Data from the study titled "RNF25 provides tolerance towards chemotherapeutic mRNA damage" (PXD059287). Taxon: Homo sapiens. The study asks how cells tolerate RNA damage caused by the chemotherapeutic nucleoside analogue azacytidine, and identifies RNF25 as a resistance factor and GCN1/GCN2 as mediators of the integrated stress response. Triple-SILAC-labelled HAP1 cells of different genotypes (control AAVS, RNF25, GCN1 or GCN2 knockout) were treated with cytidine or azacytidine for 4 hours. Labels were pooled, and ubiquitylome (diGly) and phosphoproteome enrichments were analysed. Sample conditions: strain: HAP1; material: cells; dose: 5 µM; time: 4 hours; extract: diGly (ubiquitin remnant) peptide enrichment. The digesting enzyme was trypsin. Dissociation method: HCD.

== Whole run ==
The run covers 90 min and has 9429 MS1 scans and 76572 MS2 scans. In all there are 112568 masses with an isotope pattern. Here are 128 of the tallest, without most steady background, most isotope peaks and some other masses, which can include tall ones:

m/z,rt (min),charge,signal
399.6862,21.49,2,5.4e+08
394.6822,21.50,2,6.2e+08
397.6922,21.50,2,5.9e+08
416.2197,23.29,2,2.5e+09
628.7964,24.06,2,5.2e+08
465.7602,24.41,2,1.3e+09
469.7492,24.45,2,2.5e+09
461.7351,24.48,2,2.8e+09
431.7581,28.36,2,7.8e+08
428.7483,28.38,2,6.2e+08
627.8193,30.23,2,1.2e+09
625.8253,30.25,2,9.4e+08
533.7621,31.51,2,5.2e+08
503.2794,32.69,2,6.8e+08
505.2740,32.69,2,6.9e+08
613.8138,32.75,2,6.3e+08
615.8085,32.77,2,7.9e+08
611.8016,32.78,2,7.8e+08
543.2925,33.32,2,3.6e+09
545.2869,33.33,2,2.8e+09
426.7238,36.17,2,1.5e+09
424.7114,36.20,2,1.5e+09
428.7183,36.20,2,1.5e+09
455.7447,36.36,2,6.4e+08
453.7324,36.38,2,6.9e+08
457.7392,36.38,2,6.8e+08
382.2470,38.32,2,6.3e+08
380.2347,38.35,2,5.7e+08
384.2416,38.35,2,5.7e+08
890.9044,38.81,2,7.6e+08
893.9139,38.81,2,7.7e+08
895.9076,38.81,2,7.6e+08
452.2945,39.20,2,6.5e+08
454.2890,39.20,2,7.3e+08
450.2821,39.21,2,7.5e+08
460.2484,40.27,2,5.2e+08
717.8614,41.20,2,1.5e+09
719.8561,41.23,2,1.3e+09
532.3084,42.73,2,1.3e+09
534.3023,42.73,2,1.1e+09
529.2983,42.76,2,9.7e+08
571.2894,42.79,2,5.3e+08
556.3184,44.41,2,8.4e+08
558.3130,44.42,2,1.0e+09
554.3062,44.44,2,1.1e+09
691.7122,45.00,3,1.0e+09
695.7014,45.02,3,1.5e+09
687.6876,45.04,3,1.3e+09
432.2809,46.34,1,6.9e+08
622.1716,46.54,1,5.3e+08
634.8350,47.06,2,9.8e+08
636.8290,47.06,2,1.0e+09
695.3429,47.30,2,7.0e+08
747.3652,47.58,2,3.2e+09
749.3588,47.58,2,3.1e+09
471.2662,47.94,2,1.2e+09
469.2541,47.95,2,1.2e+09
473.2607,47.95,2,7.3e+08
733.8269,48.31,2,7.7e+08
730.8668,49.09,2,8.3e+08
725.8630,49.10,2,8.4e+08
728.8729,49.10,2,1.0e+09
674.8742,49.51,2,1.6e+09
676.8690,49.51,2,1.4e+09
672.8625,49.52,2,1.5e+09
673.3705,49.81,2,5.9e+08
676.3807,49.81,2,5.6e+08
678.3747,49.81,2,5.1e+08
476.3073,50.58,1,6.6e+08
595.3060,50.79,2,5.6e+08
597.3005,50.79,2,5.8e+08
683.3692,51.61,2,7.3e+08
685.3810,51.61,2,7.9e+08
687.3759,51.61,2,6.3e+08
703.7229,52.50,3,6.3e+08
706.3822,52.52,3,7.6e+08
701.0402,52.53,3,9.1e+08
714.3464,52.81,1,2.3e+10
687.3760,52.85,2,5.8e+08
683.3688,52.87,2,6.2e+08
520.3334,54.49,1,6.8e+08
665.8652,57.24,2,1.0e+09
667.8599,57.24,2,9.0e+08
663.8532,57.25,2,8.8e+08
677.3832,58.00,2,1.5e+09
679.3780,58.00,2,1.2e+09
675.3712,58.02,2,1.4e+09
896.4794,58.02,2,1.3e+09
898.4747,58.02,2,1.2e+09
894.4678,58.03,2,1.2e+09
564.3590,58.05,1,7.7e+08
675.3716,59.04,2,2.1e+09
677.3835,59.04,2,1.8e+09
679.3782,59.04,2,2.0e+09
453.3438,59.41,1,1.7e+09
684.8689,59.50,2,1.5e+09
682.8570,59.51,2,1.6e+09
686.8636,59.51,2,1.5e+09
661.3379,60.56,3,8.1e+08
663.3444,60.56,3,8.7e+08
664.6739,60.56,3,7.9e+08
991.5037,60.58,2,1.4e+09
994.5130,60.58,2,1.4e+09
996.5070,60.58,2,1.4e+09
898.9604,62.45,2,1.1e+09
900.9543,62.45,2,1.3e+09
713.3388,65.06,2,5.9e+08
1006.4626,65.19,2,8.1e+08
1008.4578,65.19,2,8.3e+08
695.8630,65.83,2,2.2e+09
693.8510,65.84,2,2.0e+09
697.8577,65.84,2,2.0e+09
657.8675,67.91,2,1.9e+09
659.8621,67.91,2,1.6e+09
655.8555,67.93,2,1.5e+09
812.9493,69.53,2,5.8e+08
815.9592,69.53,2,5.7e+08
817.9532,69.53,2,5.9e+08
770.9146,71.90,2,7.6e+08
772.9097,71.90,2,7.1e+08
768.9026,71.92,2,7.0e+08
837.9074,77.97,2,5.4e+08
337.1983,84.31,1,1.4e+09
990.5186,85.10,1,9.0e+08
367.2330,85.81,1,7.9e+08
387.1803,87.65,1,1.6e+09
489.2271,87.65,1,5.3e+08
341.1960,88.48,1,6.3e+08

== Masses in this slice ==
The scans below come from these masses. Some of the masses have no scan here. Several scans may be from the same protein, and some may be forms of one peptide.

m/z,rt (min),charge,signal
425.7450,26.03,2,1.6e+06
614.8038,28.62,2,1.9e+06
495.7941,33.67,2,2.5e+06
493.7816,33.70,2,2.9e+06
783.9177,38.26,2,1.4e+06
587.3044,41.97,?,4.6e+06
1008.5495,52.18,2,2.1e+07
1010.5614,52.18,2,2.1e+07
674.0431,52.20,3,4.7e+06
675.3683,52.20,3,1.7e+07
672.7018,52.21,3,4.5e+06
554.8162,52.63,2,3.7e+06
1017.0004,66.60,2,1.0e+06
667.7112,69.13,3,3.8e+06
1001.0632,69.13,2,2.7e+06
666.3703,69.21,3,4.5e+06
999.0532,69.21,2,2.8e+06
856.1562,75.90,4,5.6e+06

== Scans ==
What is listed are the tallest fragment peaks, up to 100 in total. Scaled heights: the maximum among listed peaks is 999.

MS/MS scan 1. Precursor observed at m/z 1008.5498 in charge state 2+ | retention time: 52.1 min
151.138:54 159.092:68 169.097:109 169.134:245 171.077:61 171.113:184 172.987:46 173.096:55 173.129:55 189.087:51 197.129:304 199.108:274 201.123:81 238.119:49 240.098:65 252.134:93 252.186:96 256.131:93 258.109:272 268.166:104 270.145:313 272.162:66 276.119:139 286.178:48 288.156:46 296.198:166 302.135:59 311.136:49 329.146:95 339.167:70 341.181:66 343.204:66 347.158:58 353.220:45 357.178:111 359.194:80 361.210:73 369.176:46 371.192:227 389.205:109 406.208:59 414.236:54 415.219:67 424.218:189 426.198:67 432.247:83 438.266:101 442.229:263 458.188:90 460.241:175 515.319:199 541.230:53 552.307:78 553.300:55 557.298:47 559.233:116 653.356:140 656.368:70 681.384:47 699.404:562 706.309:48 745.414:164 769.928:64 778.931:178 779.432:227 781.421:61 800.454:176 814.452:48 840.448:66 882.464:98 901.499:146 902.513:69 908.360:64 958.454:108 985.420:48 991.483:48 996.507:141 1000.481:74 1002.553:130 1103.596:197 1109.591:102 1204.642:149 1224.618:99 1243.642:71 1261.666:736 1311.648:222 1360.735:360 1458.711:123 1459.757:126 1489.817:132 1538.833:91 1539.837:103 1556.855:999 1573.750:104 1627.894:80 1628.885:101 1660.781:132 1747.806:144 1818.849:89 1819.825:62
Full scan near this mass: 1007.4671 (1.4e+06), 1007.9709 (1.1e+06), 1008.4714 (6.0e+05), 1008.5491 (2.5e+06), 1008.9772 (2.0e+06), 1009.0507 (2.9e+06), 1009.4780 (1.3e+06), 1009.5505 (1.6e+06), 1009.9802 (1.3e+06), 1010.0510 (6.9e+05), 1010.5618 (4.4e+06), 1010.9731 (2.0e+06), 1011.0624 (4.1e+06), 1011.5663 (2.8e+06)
Ions assigned: 169.10 [internal AP], 169.13 [internal PV-CO], 171.08 [b2-H2O+], 173.13 [internal SL-CO], 189.09 [b2+], 197.13 [internal PV], 201.12 [internal SL], 238.12 [internal PSA-H2O], 256.13 [internal PSA], 258.11 [b3-H2O+], 268.17 [internal APV], 272.16 [internal SLA], 276.12 [b3+], 288.16 [internal SSL], 296.20 [internal PVV], 353.22 [internal PVVG], 359.19 [internal SSLA], 361.21 [a4+], 369.18 [internal PSPS], 371.19 [b4-H2O+], 389.21 [b4+], 432.25 [a5+], 442.23 [b5-H2O+], 460.24 [b5+], 515.32 [y5+], 552.31 [y11++], 553.30 [internal PSPSAI], 557.30 [b6+], 656.37 [b7+], 699.40 [y7+], 769.93 [y16-H2O++], 778.93 [y16++], 779.43 [y16++ isotope], 800.45 [y8+], 814.45 [y17++], 901.50 [y9+], 1002.55 [y10+], 1103.60 [y11+], 1204.64 [y12+], 1261.67 [y13+], 1360.74 [y14+], 1538.83 [y16-H2O+], 1539.84 [y16-NH3+], 1556.86 [y16+], 1627.89 [y17+], 1628.89 [y17+ isotope]
Sequences that fit:
* TSSLAPVVGTTTTTPSPSAIK, 0.99
Probable second peptide in the scan: TPASSDFSDLNTQTNWTK [z=2] - 199.11 [b2+], 270.15 [b3+], 357.18 [b4+], 559.23 [b6+], 706.31 [b7+], 908.36 [b9+]

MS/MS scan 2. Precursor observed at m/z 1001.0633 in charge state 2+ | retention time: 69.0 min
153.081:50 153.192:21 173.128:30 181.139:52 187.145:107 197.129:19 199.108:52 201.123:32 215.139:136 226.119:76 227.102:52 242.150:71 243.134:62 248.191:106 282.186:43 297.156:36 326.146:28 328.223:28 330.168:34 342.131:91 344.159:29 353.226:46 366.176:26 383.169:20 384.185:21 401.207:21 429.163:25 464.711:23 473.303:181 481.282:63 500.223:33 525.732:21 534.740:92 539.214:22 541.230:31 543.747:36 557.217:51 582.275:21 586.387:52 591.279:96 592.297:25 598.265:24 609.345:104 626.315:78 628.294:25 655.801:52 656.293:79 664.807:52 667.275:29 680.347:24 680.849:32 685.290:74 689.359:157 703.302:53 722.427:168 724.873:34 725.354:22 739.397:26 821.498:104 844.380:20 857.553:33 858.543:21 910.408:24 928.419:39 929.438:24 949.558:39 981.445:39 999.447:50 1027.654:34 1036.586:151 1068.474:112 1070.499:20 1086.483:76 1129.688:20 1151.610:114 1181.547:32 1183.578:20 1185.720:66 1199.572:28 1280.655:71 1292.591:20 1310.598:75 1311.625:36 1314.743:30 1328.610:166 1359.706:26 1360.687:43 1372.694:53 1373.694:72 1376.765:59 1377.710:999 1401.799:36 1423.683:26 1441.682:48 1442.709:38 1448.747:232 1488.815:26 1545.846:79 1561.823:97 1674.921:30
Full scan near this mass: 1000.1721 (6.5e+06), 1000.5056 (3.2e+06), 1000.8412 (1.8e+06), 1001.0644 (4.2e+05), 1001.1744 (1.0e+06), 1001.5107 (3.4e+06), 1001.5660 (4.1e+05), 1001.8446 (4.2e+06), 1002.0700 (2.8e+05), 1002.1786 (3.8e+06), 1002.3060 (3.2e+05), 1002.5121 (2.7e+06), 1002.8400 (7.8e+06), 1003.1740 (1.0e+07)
Ions assigned: 187.15 [a2+], 197.13 [b2-H2O+], 215.14 [b2+], 248.19 [y2+], 328.22 [b3+], 473.30 [y4+], 586.39 [y5+], 857.55 [y8+], 1027.65 [y10+], 1185.72 [y12+], 1314.74 [y13+], 1401.80 [y14+], 1488.82 [y15+], 1545.85 [y16+]
Sequences that fit:
* TILQGSSEGTGLSALLPQPK[+4.0251], 0.90

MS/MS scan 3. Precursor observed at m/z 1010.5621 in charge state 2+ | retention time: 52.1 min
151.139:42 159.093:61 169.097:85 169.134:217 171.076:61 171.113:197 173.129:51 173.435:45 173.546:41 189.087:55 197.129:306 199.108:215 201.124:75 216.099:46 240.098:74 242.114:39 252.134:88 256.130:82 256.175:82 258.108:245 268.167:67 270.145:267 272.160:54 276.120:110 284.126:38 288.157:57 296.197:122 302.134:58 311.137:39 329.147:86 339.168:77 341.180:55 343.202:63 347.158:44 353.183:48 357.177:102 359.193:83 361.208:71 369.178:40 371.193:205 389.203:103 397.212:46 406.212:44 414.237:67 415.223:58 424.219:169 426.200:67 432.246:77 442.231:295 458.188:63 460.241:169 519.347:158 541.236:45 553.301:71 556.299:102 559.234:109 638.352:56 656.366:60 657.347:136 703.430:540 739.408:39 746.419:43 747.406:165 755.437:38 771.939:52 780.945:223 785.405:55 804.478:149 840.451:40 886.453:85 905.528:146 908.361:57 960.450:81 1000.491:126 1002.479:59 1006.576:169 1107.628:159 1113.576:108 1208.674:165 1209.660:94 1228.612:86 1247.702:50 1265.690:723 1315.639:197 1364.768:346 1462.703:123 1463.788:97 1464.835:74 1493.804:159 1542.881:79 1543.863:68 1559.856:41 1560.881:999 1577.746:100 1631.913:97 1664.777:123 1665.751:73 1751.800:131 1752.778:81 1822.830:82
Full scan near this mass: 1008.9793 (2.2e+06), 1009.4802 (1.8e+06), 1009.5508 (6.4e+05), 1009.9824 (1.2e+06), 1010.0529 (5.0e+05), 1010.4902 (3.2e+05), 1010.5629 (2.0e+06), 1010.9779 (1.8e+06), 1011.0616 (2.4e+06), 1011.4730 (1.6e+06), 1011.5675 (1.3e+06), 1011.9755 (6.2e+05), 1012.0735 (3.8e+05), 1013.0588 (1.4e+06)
Compared with scan 1, the neutral mass is about 4.02 Da heavier. The peaks in common include scan 1's b2+, b3+, b4+, b5+ and b7+. Shifted by that mass: that scan's y5+ to 519.35, y7+ to 703.43, y8+ to 804.48, y9+ to 905.53, y10+ to 1006.58.
Ions assigned: 151.14 [y1+], 169.10 [internal AP], 169.13 [internal PV-CO], 171.08 [b2-H2O+], 171.11 [internal TP-CO], 173.13 [internal SL-CO], 189.09 [b2+], 197.13 [internal PV], 199.11 [internal TP], 201.12 [internal SL], 256.13 [internal PSA], 258.11 [b3-H2O+], 268.17 [internal APV], 270.15 [internal SSL-H2O], 272.16 [internal SLA], 276.12 [b3+], 288.16 [internal SSL], 296.20 [internal PVV], 359.19 [internal SSLA], 361.21 [a4+], 369.18 [internal PSPS], 371.19 [b4-H2O+], 389.20 [b4+], 432.25 [a5+], 442.23 [b5-H2O+], 460.24 [b5+], 519.35 [y5+], 553.30 [internal PSPSAI], 638.35 [b7-H2O+], 656.37 [b7+], 703.43 [y7+], 755.44 [b8+], 771.94 [y16-H2O++], 780.95 [y16++], 804.48 [y8+], 905.53 [y9+], 1006.58 [y10+], 1107.63 [y11+], 1208.67 [y12+], 1265.69 [y13+], 1364.77 [y14+], 1542.88 [y16-H2O+], 1543.86 [y16-NH3+], 1560.88 [y16+], 1631.91 [y17+]
Sequences that fit:
* TSSLAPVVGTTTTTPSPSAIK[+4.0251], 0.99

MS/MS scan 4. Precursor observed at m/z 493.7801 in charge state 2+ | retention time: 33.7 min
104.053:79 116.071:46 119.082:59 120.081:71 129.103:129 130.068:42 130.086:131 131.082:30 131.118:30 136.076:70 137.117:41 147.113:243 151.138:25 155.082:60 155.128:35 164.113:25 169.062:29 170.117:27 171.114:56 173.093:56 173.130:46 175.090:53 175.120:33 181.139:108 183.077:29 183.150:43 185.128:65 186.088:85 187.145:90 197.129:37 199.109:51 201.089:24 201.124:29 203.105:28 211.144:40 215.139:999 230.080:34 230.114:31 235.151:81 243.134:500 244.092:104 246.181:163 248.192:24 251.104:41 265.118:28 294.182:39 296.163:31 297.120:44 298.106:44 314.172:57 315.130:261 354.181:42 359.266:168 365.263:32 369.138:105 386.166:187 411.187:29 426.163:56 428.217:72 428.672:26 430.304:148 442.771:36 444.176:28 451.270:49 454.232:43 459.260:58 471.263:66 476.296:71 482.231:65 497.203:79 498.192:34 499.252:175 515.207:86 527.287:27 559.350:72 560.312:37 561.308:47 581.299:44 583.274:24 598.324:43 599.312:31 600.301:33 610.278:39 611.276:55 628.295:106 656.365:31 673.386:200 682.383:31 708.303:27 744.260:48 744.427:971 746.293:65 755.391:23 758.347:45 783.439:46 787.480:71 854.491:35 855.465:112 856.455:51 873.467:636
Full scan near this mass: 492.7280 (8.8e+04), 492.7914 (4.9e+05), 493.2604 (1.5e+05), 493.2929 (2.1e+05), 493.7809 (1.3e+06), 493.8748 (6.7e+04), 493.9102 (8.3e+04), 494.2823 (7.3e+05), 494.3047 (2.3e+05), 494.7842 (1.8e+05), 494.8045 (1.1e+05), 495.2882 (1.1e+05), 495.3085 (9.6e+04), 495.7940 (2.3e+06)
Ions assigned: 129.10 [y1-H2O+], 130.09 [y1-NH3+], 147.11 [y1+], 173.09 [internal EA-CO], 183.08 [internal EA-H2O], 185.13 [internal AL], 186.09 [internal AN], 201.09 [internal EA], 215.14 [a2+], 243.13 [b2+], 244.09 [internal NE], 246.18 [y2+], 296.16 [b3-H2O+], 297.12 [internal EAN-H2O], 314.17 [b3+], 315.13 [internal EAN], 359.27 [y3+], 386.17 [internal ANEA], 411.19 [b4-NH3+], 428.22 [b4+], 430.30 [y4+], 444.18 [internal EANE], 559.35 [y5+], 600.30 [a6+], 610.28 [b6-H2O+], 628.30 [b6+], 656.37 [y6-NH3+], 673.39 [y6+], 744.43 [y7+], 855.47 [y8-H2O+], 873.47 [y8+]
Sequences that fit:
* IEANEALVK, 0.99

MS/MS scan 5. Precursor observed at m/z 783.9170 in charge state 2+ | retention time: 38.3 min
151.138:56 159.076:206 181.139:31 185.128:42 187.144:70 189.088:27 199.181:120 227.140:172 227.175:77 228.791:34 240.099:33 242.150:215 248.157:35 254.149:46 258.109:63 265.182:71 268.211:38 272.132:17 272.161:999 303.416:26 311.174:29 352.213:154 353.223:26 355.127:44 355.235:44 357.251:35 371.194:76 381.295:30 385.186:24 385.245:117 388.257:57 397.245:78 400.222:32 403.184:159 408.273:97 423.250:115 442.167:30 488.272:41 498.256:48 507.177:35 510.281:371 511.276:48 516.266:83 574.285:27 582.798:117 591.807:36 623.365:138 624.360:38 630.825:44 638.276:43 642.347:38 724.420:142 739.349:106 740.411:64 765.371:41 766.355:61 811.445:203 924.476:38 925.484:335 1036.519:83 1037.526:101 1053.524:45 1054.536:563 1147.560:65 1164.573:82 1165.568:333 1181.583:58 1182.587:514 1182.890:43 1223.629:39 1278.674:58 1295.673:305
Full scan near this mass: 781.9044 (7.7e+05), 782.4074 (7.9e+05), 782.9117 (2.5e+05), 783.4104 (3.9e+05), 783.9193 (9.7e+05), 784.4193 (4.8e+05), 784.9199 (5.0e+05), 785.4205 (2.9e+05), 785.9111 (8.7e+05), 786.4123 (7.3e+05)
Ions assigned: 151.14 [y1+], 159.08 [b2+], 185.13 [internal AI], 189.09 [internal ST], 199.18 [internal IL-CO], 227.18 [internal IL], 240.10 [internal QE-H2O], 242.15 [internal LQ], 248.16 [y2-NH3+], 254.15 [b3-H2O+], 258.11 [internal QE], 265.18 [y2+], 272.16 [b3+], 352.21 [y3+], 355.24 [internal ILQ], 357.25 [a4+], 371.19 [internal LQE], 385.25 [b4+], 423.25 [y4+], 510.28 [y5+], 582.80 [y11-H2O++], 591.81 [y11++], 623.37 [y6+], 642.35 [b6+], 724.42 [y7+], 740.41 [y14++], 811.45 [y8+], 925.48 [y9+], 1036.52 [y10-H2O+], 1037.53 [y10-H2O+ isotope], 1054.54 [y10+], 1164.57 [y11-H2O+], 1165.57 [y11-NH3+], 1182.59 [y11+], 1295.67 [y12+]
Sequences that fit:
* SAILQENSTLSASNK[+4.0251], 0.99

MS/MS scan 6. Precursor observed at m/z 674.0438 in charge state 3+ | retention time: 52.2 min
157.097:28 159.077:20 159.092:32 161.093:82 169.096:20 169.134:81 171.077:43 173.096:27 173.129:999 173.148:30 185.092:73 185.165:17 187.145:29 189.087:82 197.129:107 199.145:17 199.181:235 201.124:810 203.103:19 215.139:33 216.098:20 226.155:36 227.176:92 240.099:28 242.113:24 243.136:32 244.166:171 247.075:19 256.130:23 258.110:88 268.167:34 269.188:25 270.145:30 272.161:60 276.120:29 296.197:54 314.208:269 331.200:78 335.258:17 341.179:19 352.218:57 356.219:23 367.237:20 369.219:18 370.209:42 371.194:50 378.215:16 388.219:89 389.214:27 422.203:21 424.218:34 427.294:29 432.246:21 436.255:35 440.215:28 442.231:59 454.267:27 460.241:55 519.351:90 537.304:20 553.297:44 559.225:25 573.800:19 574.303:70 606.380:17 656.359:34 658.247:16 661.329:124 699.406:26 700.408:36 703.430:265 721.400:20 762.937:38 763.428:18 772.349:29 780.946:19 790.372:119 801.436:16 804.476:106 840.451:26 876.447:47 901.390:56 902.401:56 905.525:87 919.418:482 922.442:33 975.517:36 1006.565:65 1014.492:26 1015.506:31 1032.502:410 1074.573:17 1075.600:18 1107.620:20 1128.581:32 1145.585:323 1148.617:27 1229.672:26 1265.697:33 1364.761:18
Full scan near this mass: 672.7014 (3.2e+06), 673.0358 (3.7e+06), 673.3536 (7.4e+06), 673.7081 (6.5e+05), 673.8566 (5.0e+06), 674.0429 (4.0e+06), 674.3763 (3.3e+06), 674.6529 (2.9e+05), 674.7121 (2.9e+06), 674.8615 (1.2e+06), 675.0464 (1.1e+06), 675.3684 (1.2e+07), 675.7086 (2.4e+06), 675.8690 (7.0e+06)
The same neutral mass as scan 3, in a different charge state and at about the same time. The peaks in common include that scan's y7+, y8+, y9+, y10+, y11+, y13+, y14+ and y16++.
Ions assigned: 161.09 [a2+], 171.08 [b2-H2O+], 189.09 [b2+], 258.11 [b3-H2O+], 276.12 [b3+], 335.26 [y3+], 352.22 [y7++], 371.19 [b4-H2O+], 432.25 [a5+], 442.23 [b5-H2O+], 460.24 [b5+], 519.35 [y5+], 606.38 [y6+], 656.36 [b7+], 703.43 [y7+], 780.95 [y16++], 804.48 [y8+], 905.53 [y9+], 1006.57 [y10+], 1107.62 [y11+], 1265.70 [y13+], 1364.76 [y14+]
Sequences that fit:
* TSSLAPVVGTTTTTPSPSAIK[+4.0251], 0.99

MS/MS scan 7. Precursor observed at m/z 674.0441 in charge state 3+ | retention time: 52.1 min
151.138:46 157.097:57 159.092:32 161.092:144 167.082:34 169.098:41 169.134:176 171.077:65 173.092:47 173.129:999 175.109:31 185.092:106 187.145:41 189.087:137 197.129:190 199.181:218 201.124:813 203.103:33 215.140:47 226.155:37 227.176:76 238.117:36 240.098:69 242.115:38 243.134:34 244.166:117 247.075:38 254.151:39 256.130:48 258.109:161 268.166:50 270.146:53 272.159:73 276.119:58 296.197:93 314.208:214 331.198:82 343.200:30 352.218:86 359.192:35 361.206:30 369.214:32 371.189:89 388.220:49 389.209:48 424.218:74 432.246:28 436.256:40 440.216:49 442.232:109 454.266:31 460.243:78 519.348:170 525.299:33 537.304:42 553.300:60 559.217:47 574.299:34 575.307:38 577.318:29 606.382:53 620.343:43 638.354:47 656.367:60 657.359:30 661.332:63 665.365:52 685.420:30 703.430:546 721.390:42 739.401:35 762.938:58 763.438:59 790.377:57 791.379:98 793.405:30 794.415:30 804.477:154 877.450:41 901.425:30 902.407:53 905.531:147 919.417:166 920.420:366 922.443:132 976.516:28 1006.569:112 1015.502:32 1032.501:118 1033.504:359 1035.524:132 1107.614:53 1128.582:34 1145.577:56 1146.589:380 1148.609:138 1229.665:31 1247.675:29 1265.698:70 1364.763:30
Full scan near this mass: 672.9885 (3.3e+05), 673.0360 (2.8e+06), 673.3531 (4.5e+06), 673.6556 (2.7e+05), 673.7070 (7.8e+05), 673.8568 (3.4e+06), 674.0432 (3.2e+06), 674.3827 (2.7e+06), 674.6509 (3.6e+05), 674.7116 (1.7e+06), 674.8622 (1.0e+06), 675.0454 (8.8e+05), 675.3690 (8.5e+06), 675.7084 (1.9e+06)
Same neutral mass as scan 3, at another charge and at about the same time. The peaks in common include that scan's y5+, y7+, y8+, y9+, y10+, y11+, y13+ and y14+.
Ions assigned: 151.14 [y1+], 161.09 [a2+], 171.08 [b2-H2O+], 189.09 [b2+], 238.12 [internal PSA-H2O], 254.15 [internal SLA-H2O], 256.13 [internal PSA], 258.11 [b3-H2O+], 268.17 [internal APV], 272.16 [internal SLA], 276.12 [b3+], 296.20 [internal PVV], 352.22 [y7++], 359.19 [internal SSLA], 369.21 [internal SLAP], 371.19 [b4-H2O+], 389.21 [b4+], 432.25 [a5+], 440.22 [internal PSPSA], 442.23 [b5-H2O+], 454.27 [internal PVVGT], 460.24 [b5+], 519.35 [y5+], 553.30 [internal PSPSAI], 606.38 [y6+], 638.35 [b7-H2O+], 656.37 [b7+], 685.42 [y7-H2O+], 703.43 [y7+], 804.48 [y8+], 905.53 [y9+], 1006.57 [y10+], 1107.61 [y11+], 1247.68 [y13-H2O+], 1265.70 [y13+], 1364.76 [y14+]
Sequences that fit:
* TSSLAPVVGTTTTTPSPSAIK[+4.0251], 0.99

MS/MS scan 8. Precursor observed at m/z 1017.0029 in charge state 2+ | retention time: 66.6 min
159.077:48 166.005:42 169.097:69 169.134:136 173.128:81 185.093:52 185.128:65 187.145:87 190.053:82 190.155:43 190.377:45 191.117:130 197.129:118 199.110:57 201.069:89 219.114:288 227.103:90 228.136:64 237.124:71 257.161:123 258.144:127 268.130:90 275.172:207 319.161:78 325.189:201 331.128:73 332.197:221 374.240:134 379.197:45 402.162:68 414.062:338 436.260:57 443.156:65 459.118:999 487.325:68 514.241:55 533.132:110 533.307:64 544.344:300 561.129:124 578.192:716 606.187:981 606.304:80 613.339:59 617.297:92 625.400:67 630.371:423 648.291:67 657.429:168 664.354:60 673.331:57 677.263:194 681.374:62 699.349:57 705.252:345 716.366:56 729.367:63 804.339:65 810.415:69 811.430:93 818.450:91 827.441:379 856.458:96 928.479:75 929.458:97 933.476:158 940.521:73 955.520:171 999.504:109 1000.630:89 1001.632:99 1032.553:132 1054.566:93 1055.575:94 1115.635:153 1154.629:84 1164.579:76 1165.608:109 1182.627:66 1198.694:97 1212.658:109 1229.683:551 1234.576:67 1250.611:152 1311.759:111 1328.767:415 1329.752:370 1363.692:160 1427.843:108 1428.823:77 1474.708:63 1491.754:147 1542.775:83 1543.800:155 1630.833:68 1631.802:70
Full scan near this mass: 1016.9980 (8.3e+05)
Ions assigned: 201.07 [a1+], 257.16 [y2-H2O+], 258.14 [y2-NH3+], 275.17 [y2+], 331.13 [internal NDT], 374.24 [y3+], 459.12 [b3+], 487.33 [y4+], 544.34 [y5+], 578.19 [a4+], 606.19 [b4+], 657.43 [y6+], 677.26 [a5+], 705.25 [b5+], 804.34 [b6+], 1000.63 [y8+], 1001.63 [y8+ isotope], 1115.64 [y9+], 1212.66 [y10-NH3+], 1229.68 [y10+], 1328.77 [y11+], 1427.84 [y12+]
Sequences that fit:
* C[+125.0477]DDFVVNDTK[+114.0429]LGLVQK, 0.90
Probable second peptide in the scan: AFLASPEYVNLPINGNGKQ [z=2] - 219.11 [b2+], 332.20 [b3+], 617.30 [y6+], 716.37 [b7+], 827.44 [y8+], 940.52 [y9+], 1054.57 [y10+]

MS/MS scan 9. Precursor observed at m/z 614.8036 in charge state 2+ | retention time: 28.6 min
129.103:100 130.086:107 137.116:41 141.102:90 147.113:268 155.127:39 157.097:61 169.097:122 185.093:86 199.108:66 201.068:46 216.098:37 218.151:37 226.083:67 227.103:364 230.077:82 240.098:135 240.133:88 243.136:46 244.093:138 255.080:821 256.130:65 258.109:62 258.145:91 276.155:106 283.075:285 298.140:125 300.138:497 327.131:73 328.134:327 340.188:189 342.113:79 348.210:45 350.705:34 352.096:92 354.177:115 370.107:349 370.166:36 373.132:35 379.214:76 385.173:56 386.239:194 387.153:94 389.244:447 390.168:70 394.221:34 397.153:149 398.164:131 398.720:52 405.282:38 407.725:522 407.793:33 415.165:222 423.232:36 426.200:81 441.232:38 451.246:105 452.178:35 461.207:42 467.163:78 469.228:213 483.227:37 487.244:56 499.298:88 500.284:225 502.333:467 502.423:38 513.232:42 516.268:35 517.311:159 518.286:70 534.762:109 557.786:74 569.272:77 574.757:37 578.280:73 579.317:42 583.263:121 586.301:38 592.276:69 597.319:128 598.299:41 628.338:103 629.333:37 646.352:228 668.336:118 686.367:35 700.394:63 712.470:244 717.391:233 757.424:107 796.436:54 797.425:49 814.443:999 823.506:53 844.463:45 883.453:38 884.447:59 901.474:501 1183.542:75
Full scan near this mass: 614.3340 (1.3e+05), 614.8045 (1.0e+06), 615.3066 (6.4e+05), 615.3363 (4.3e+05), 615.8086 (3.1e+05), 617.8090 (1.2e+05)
Ions assigned: 129.10 [y1-H2O+], 130.09 [y1-NH3+], 141.10 [internal PA-CO], 147.11 [y1+], 157.10 [internal SP-CO], 169.10 [internal PA], 185.09 [internal SP], 201.07 [a1+], 240.10 [internal EQ-H2O], 256.13 [internal SPA], 258.11 [internal EQ], 298.14 [internal PAE], 300.14 [a2+], 328.13 [b2+], 385.17 [internal SPAE], 397.15 [b3-H2O+], 398.72 [y6-H2O++], 407.73 [y6++], 415.17 [b3+], 426.20 [internal PAEQ], 451.25 [y7++], 499.30 [y3-H2O+], 500.28 [y3-NH3+], 517.31 [y3+], 628.34 [y4-H2O+], 629.33 [y4-NH3+], 646.35 [y4+], 668.34 [internal PAEQK[+114.0429]], 717.39 [y5+], 796.44 [y6-H2O+], 814.44 [y6+], 884.45 [y7-NH3+], 901.47 [y7+]
Sequences that fit:
* C[+125.0477]VSPAEQK[+114.0429]K, 0.90

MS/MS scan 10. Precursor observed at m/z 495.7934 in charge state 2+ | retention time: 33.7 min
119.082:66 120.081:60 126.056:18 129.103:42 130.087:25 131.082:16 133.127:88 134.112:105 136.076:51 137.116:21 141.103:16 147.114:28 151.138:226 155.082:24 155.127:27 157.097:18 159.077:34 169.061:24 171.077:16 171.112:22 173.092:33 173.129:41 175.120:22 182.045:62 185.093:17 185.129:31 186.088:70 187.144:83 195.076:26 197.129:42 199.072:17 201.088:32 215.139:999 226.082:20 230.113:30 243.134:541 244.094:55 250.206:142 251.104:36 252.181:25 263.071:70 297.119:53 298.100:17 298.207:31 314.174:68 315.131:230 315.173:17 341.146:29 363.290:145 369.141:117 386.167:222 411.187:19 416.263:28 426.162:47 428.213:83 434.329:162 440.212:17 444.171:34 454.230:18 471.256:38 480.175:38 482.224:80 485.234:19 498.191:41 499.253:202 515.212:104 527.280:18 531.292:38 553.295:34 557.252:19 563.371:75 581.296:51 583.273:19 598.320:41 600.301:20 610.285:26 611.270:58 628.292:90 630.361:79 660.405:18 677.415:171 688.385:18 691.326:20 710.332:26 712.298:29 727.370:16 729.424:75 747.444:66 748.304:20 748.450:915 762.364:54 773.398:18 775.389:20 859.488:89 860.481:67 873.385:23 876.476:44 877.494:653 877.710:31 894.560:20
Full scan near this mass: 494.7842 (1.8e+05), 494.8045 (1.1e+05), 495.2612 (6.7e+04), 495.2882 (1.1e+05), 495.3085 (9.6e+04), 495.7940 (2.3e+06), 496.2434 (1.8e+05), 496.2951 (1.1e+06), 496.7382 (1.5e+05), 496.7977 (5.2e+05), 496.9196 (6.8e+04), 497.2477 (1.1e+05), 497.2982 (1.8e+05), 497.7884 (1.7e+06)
Against scan 4, the neutral mass is about 4.03 Da heavier. Recurring here: scan 4's b2+, b3+, b4+ and b6+. Moved by the same mass: scan 4's y1+ to 151.14, y2+ to 250.21, y3+ to 363.29, y4+ to 434.33, y5+ to 563.37.
Ions assigned: 133.13 [y1-H2O+], 134.11 [y1-NH3+], 151.14 [y1+], 173.09 [internal EA-CO], 185.13 [internal AL], 186.09 [internal AN], 201.09 [internal EA], 215.14 [a2+], 226.08 [internal NE-H2O], 243.13 [b2+], 244.09 [internal NE], 250.21 [y2+], 297.12 [internal EAN-H2O], 314.17 [b3+], 315.13 [internal EAN], 363.29 [y3+], 386.17 [internal ANEA], 411.19 [b4-NH3+], 428.21 [b4+], 434.33 [y4+], 444.17 [internal EANE], 557.25 [b5+], 563.37 [y5+], 600.30 [a6+], 610.29 [b6-H2O+], 611.27 [b6-NH3+], 628.29 [b6+], 677.42 [y6+], 748.45 [y7+], 859.49 [y8-H2O+], 877.49 [y8+]
Sequences that fit:
* IEANEALVK[+4.0251], 0.99

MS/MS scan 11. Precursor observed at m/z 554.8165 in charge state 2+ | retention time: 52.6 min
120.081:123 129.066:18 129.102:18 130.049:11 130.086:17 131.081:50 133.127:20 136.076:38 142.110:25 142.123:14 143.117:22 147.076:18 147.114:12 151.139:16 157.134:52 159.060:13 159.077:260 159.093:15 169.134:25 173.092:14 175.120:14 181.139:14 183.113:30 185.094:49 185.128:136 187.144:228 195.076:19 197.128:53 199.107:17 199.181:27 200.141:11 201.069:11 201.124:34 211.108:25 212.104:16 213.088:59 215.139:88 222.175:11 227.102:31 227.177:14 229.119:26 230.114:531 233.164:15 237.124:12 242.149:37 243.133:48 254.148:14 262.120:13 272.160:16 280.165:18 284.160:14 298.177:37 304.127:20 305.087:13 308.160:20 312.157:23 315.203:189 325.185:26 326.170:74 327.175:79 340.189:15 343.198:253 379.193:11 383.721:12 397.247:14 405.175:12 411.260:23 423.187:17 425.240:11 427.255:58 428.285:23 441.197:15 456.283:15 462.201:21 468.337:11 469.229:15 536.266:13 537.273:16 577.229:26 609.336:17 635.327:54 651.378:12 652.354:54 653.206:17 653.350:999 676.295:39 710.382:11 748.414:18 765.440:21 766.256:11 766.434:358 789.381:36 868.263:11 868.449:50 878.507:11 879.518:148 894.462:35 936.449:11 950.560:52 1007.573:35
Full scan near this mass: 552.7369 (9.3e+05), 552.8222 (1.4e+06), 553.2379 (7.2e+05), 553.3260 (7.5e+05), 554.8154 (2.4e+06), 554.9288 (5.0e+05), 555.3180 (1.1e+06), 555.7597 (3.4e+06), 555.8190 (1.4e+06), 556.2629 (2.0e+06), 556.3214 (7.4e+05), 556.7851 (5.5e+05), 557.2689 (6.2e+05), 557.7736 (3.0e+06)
Ions assigned: 129.07 [internal GA], 131.08 [a2+], 159.08 [b2+], 185.13 [y1+], 199.11 [internal PE-CO], 199.18 [internal II-CO], 212.10 [b3-H2O+], 215.14 [internal EL-CO], 227.10 [internal PE], 227.18 [internal II], 230.11 [b3+], 242.15 [internal GAI], 243.13 [internal EL], 315.20 [a4+], 325.19 [b4-H2O+], 327.18 [y5++], 340.19 [internal IPE], 343.20 [b4+], 383.72 [y6++], 427.26 [y3+], 428.29 [a5+], 456.28 [b5+], 469.23 [internal PELE], 653.35 [y5+], 766.43 [y6+], 879.52 [y7+], 950.56 [y8+], 1007.57 [y9+]
Sequences that fit:
* TGAIIPELER[+10.0083], 0.99

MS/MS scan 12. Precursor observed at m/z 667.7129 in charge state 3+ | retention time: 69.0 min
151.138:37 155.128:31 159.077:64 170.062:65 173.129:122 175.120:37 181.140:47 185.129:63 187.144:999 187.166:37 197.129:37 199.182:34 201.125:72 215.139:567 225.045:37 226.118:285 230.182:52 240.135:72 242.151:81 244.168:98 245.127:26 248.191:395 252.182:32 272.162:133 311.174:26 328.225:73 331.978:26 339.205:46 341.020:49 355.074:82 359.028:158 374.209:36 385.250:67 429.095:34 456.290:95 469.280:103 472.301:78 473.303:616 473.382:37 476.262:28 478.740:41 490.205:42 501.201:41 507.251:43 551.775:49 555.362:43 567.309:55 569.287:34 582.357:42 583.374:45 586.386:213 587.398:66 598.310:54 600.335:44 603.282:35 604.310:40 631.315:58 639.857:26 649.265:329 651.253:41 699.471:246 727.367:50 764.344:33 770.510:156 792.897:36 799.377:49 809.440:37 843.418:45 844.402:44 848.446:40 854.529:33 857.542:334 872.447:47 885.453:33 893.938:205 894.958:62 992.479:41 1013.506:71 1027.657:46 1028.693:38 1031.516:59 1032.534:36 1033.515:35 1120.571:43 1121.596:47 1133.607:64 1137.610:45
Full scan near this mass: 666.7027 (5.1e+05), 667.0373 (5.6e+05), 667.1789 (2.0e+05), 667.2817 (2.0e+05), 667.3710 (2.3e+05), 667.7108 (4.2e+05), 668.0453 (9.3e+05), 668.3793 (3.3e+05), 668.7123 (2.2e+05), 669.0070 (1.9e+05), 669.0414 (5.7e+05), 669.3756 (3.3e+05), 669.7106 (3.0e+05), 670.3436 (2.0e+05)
The same neutral mass as scan 2, at another charge and at about the same time. Shared peaks include scan 2's b2+, b3+, y2+, y4+, y5+ and y8+.
Ions assigned: 151.14 [y1+], 159.08 [internal GT], 173.13 [internal LS-CO], 185.13 [internal AL], 187.14 [a2+], 197.13 [b2-H2O+], 201.13 [internal LS], 215.14 [b2+], 226.12 [internal PQ], 230.18 [y2-H2O+], 242.15 [internal LQ], 248.19 [y2+], 272.16 [internal TGL], 328.23 [b3+], 339.21 [internal LPQ], 473.30 [y4+], 586.39 [y5+], 600.34 [b6+], 699.47 [y6+], 770.51 [y7+], 799.38 [b8-NH3+], 857.54 [y8+]
Sequences that fit:
* TILQGSSEGTGLSALLPQPK[+4.0251], 0.99

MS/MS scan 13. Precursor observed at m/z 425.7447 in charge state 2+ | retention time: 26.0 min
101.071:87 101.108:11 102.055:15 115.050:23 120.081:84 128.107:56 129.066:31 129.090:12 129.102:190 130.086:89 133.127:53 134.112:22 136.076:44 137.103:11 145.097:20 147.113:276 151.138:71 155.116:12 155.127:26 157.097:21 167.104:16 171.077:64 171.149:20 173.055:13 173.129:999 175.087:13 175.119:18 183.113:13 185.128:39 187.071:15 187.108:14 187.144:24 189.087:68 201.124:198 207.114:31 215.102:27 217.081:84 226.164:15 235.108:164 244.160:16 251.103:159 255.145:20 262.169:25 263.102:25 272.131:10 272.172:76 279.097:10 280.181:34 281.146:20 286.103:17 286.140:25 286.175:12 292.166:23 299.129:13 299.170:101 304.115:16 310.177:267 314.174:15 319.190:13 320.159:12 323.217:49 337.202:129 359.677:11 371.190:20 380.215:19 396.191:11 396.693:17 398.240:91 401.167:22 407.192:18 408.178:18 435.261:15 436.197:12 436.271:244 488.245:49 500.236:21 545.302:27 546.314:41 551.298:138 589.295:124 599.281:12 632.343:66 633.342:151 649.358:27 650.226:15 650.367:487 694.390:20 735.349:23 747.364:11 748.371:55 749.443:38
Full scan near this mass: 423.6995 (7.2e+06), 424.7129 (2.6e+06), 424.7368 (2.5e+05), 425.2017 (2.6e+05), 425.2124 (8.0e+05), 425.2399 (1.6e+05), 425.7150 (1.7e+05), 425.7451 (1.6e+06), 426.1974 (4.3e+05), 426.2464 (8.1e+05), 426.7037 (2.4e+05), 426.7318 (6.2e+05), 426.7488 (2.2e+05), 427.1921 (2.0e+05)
Ions assigned: 102.06 [immonium E], 129.10 [internal VG-CO], 133.13 [y1-H2O+], 134.11 [y1-NH3+], 151.14 [y1+], 157.10 [internal VG], 173.13 [a2+], 183.11 [b2-H2O+], 187.07 [internal GE], 187.11 [internal VD-CO], 201.12 [b2+], 215.10 [internal VD], 262.17 [y2-H2O+], 280.18 [y2+], 286.14 [internal VGE], 314.17 [internal VVD], 319.19 [y3-H2O+], 337.20 [y3+], 371.19 [internal VDVG], 401.17 [internal DVGE], 436.27 [y4+], 551.30 [y5+], 633.34 [y6-NH3+], 650.37 [y6+], 749.44 [y7+]
Sequences that fit:
* TVVDVGEK[+4.0251], 0.99

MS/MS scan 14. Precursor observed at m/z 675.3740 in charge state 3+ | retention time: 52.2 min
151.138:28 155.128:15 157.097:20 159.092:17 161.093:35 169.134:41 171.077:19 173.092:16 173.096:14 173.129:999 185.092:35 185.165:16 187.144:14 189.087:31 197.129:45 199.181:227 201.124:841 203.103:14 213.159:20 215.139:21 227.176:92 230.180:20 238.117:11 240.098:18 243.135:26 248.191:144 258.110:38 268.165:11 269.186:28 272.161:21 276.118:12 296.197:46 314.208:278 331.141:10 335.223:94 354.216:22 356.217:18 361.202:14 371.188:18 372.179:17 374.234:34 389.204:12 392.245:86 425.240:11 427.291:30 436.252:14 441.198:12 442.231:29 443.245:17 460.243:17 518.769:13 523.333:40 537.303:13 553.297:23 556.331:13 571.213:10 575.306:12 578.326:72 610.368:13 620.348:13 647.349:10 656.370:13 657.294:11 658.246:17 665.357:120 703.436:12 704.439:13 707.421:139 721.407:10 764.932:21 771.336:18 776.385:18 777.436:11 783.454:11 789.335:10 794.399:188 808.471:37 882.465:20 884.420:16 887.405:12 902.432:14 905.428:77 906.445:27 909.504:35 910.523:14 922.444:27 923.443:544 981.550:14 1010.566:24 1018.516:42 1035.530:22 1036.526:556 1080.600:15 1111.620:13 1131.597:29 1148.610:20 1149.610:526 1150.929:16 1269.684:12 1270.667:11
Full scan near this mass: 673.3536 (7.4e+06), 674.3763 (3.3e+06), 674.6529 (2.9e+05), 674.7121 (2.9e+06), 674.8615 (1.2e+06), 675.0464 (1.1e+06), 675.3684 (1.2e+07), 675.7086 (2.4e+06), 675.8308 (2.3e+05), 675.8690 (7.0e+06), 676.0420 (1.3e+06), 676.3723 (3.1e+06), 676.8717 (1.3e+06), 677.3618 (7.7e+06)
Compared with scan 1, this peptide measures about 8.02 Da heavier. The peaks in common include scan 1's b2+, b3+, b4+, b5+ and b7+. Moved by the same mass: that scan's y5+ to 523.33, y7+ to 707.42, y8+ to 808.47, y9+ to 909.50, y10+ to 1010.57.
Ions assigned: 155.13 [y1+], 161.09 [a2+], 171.08 [b2-H2O+], 189.09 [b2+], 258.11 [b3-H2O+], 276.12 [b3+], 354.22 [y7++], 371.19 [b4-H2O+], 389.20 [b4+], 442.23 [b5-H2O+], 460.24 [b5+], 523.33 [y5+], 610.37 [y6+], 656.37 [b7+], 707.42 [y7+], 808.47 [y8+], 909.50 [y9+], 1010.57 [y10+], 1111.62 [y11+], 1269.68 [y13+]
Sequences that fit:
* TSSLAPVVGTTTTTPSPSAIK[+8.0142], 0.90

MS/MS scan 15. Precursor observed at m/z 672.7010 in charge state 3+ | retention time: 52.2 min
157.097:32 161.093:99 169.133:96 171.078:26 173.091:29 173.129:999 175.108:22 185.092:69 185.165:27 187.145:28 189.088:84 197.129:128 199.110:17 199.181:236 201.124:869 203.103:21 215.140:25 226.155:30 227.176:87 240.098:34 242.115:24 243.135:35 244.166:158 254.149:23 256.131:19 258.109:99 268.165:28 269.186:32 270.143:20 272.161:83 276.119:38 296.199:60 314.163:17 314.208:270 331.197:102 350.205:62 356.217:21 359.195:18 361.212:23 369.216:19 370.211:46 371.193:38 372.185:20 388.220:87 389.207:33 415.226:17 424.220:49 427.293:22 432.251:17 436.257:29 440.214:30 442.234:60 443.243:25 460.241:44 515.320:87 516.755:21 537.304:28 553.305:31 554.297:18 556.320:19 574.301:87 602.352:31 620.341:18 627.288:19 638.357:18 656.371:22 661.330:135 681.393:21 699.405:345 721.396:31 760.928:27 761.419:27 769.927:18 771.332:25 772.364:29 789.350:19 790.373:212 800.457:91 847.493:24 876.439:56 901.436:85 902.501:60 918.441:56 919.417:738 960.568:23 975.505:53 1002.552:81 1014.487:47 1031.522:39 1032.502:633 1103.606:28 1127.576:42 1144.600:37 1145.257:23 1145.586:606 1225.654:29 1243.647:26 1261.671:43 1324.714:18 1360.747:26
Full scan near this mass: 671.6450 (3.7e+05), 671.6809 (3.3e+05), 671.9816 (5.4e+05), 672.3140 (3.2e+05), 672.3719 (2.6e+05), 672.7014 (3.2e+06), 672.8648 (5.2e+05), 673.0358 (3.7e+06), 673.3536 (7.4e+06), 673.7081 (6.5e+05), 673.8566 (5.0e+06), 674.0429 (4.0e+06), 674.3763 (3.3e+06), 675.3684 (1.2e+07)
The same neutral mass as scan 1, in a different charge state and at about the same time. Recurring here: scan 1's b7+, y5+, y7+, y8+, y10+, y11+, y13+ and y14+.
Ions assigned: 161.09 [a2+], 171.08 [b2-H2O+], 189.09 [b2+], 201.12 [y4-NH3++], 254.15 [internal SLA-H2O], 256.13 [internal PSA], 258.11 [b3-H2O+], 268.17 [internal APV], 272.16 [internal SLA], 276.12 [b3+], 296.20 [internal PVV], 314.21 [y3-NH3+], 350.21 [y7++], 359.20 [internal SSLA], 361.21 [a4+], 369.22 [internal SLAP], 371.19 [b4-H2O+], 389.21 [b4+], 440.21 [internal PSPSA], 442.23 [b5-H2O+], 460.24 [b5+], 515.32 [y5+], 553.31 [internal PSPSAI], 602.35 [y6+], 638.36 [b7-H2O+], 656.37 [b7+], 681.39 [y7-H2O+], 699.41 [y7+], 721.40 [y15-H2O++], 769.93 [y16-H2O++], 800.46 [y8+], 1002.55 [y10+], 1103.61 [y11+], 1243.65 [y13-H2O+], 1261.67 [y13+], 1360.75 [y14+]
Sequences that fit:
* TSSLAPVVGTTTTTPSPSAIK, 0.99
Probable second peptide in the scan: TVIIEQSWGSPK [z=2] - 244.17 [y2+], 331.20 [y3+], 388.22 [y4+], 427.29 [b4+], 574.30 [y5+], 661.33 [y6+], 918.44 [y8+], 1031.52 [y9+], 1144.60 [y10+]

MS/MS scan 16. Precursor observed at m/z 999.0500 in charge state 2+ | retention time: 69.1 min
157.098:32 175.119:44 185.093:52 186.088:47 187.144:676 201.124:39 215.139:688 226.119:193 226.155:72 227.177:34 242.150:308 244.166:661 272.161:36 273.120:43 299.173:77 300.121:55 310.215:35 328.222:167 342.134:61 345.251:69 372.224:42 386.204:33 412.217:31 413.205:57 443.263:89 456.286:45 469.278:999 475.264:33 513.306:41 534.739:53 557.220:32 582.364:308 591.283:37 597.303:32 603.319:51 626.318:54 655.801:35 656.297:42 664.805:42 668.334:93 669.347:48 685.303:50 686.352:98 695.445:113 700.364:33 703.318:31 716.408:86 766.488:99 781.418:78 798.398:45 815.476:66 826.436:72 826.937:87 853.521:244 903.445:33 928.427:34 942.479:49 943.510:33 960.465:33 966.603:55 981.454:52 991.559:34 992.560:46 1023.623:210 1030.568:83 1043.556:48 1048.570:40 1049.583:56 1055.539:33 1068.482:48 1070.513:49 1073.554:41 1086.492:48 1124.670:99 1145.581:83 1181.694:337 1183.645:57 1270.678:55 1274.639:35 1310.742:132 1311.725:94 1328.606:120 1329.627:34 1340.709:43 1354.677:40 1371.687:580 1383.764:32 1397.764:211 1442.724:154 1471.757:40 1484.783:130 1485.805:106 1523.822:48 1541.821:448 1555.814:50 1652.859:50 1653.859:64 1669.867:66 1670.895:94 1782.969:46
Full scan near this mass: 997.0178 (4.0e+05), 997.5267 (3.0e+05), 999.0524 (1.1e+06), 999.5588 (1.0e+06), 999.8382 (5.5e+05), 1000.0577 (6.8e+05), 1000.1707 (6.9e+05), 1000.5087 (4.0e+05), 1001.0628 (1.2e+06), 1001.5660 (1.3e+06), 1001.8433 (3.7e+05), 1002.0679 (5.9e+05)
Against scan 2, this peptide measures about 4.03 Da lighter. Recurring here: that scan's b2+ and b3+. Moved by the same mass: that scan's y2+ to 244.17, y4+ to 469.28, y5+ to 582.36, y8+ to 853.52, y10+ to 1023.62.
Ions assigned: 187.14 [a2+], 201.12 [internal LS], 215.14 [b2+], 226.12 [internal PQ], 226.16 [y2-H2O+], 227.18 [internal IL], 242.15 [internal LQ], 244.17 [y2+], 272.16 [internal TGL], 273.12 [internal QGS], 299.17 [internal LQG], 310.22 [b3-H2O+], 328.22 [b3+], 372.22 [y3+], 386.20 [internal LQGS], 456.29 [b4+], 469.28 [y4+], 513.31 [b5+], 582.36 [y5+], 695.45 [y6+], 766.49 [y7+], 798.40 [b8-H2O+], 826.44 [y17-H2O++], 826.94 [y17-NH3++], 853.52 [y8+], 966.60 [y9+], 1023.62 [y10+], 1124.67 [y11+], 1181.69 [y12+], 1310.74 [y13+], 1397.76 [y14+], 1484.78 [y15+], 1523.82 [y16-H2O+], 1541.82 [y16+], 1652.86 [y17-NH3+], 1653.86 [y17-NH3+ isotope], 1669.87 [y17+], 1782.97 [y18+]
Sequences that fit:
* TILQGSSEGTGLSALLPQPK, 0.99
Probable second peptide in the scan: GGAGTGGTGSPQASLEILAPEDSQVLQQATR [z=3] - 175.12 [y1+], 186.09 [b3+], 475.26 [y4+], 603.32 [y5+], 716.41 [y6+], 815.48 [y7+], 1030.57 [y9+], 1274.64 [y11+], 1328.61 [b16+], 1371.69 [y12+], 1442.72 [y13+], 1555.81 [y14+]

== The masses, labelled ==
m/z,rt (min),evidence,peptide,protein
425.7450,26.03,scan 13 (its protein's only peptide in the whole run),TVVDVGEK[+4.0251],TTC7B (rests on one peptide)
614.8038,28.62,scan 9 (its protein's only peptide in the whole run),C[+125.0477]VSPAEQK[+114.0429]K,UBXN2A (rests on one peptide)
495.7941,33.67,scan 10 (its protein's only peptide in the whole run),IEANEALVK[+4.0251],ATP5F1D (rests on one peptide)
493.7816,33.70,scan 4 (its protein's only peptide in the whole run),IEANEALVK,ATP5F1D (rests on one peptide)
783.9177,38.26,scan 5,SAILQENSTLSASNK[+4.0251],USP3
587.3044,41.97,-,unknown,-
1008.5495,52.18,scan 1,TSSLAPVVGTTTTTPSPSAIK,PRCC
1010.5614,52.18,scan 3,TSSLAPVVGTTTTTPSPSAIK[+4.0251],PRCC
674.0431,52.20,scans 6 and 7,TSSLAPVVGTTTTTPSPSAIK[+4.0251],PRCC
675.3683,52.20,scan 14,TSSLAPVVGTTTTTPSPSAIK[+8.0142],PRCC
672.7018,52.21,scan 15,TSSLAPVVGTTTTTPSPSAIK,PRCC
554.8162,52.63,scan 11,TGAIIPELER[+10.0083],NT5DC2
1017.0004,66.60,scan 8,C[+125.0477]DDFVVNDTK[+114.0429]LGLVQK,USP3
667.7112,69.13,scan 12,TILQGSSEGTGLSALLPQPK[+4.0251],PRCC
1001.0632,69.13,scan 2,TILQGSSEGTGLSALLPQPK[+4.0251],PRCC
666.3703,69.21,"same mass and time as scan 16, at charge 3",TILQGSSEGTGLSALLPQPK,PRCC
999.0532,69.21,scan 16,TILQGSSEGTGLSALLPQPK,PRCC
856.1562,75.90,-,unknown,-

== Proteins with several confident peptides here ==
- Scans 1, 2, 3, 6, 7, 12, 14, 15 and 16: 2 peptides of Proline-rich protein PRCC (PRCC, Q92733). These scans cover residues 169-188 and 226-246 of its 491 residues.
- Scans 5 and 8: 2 peptides of Ubiquitin carboxyl-terminal hydrolase 3 (USP3, Q9Y6I4). These scans cover residues 98-113 and 286-300 of its 520 residues.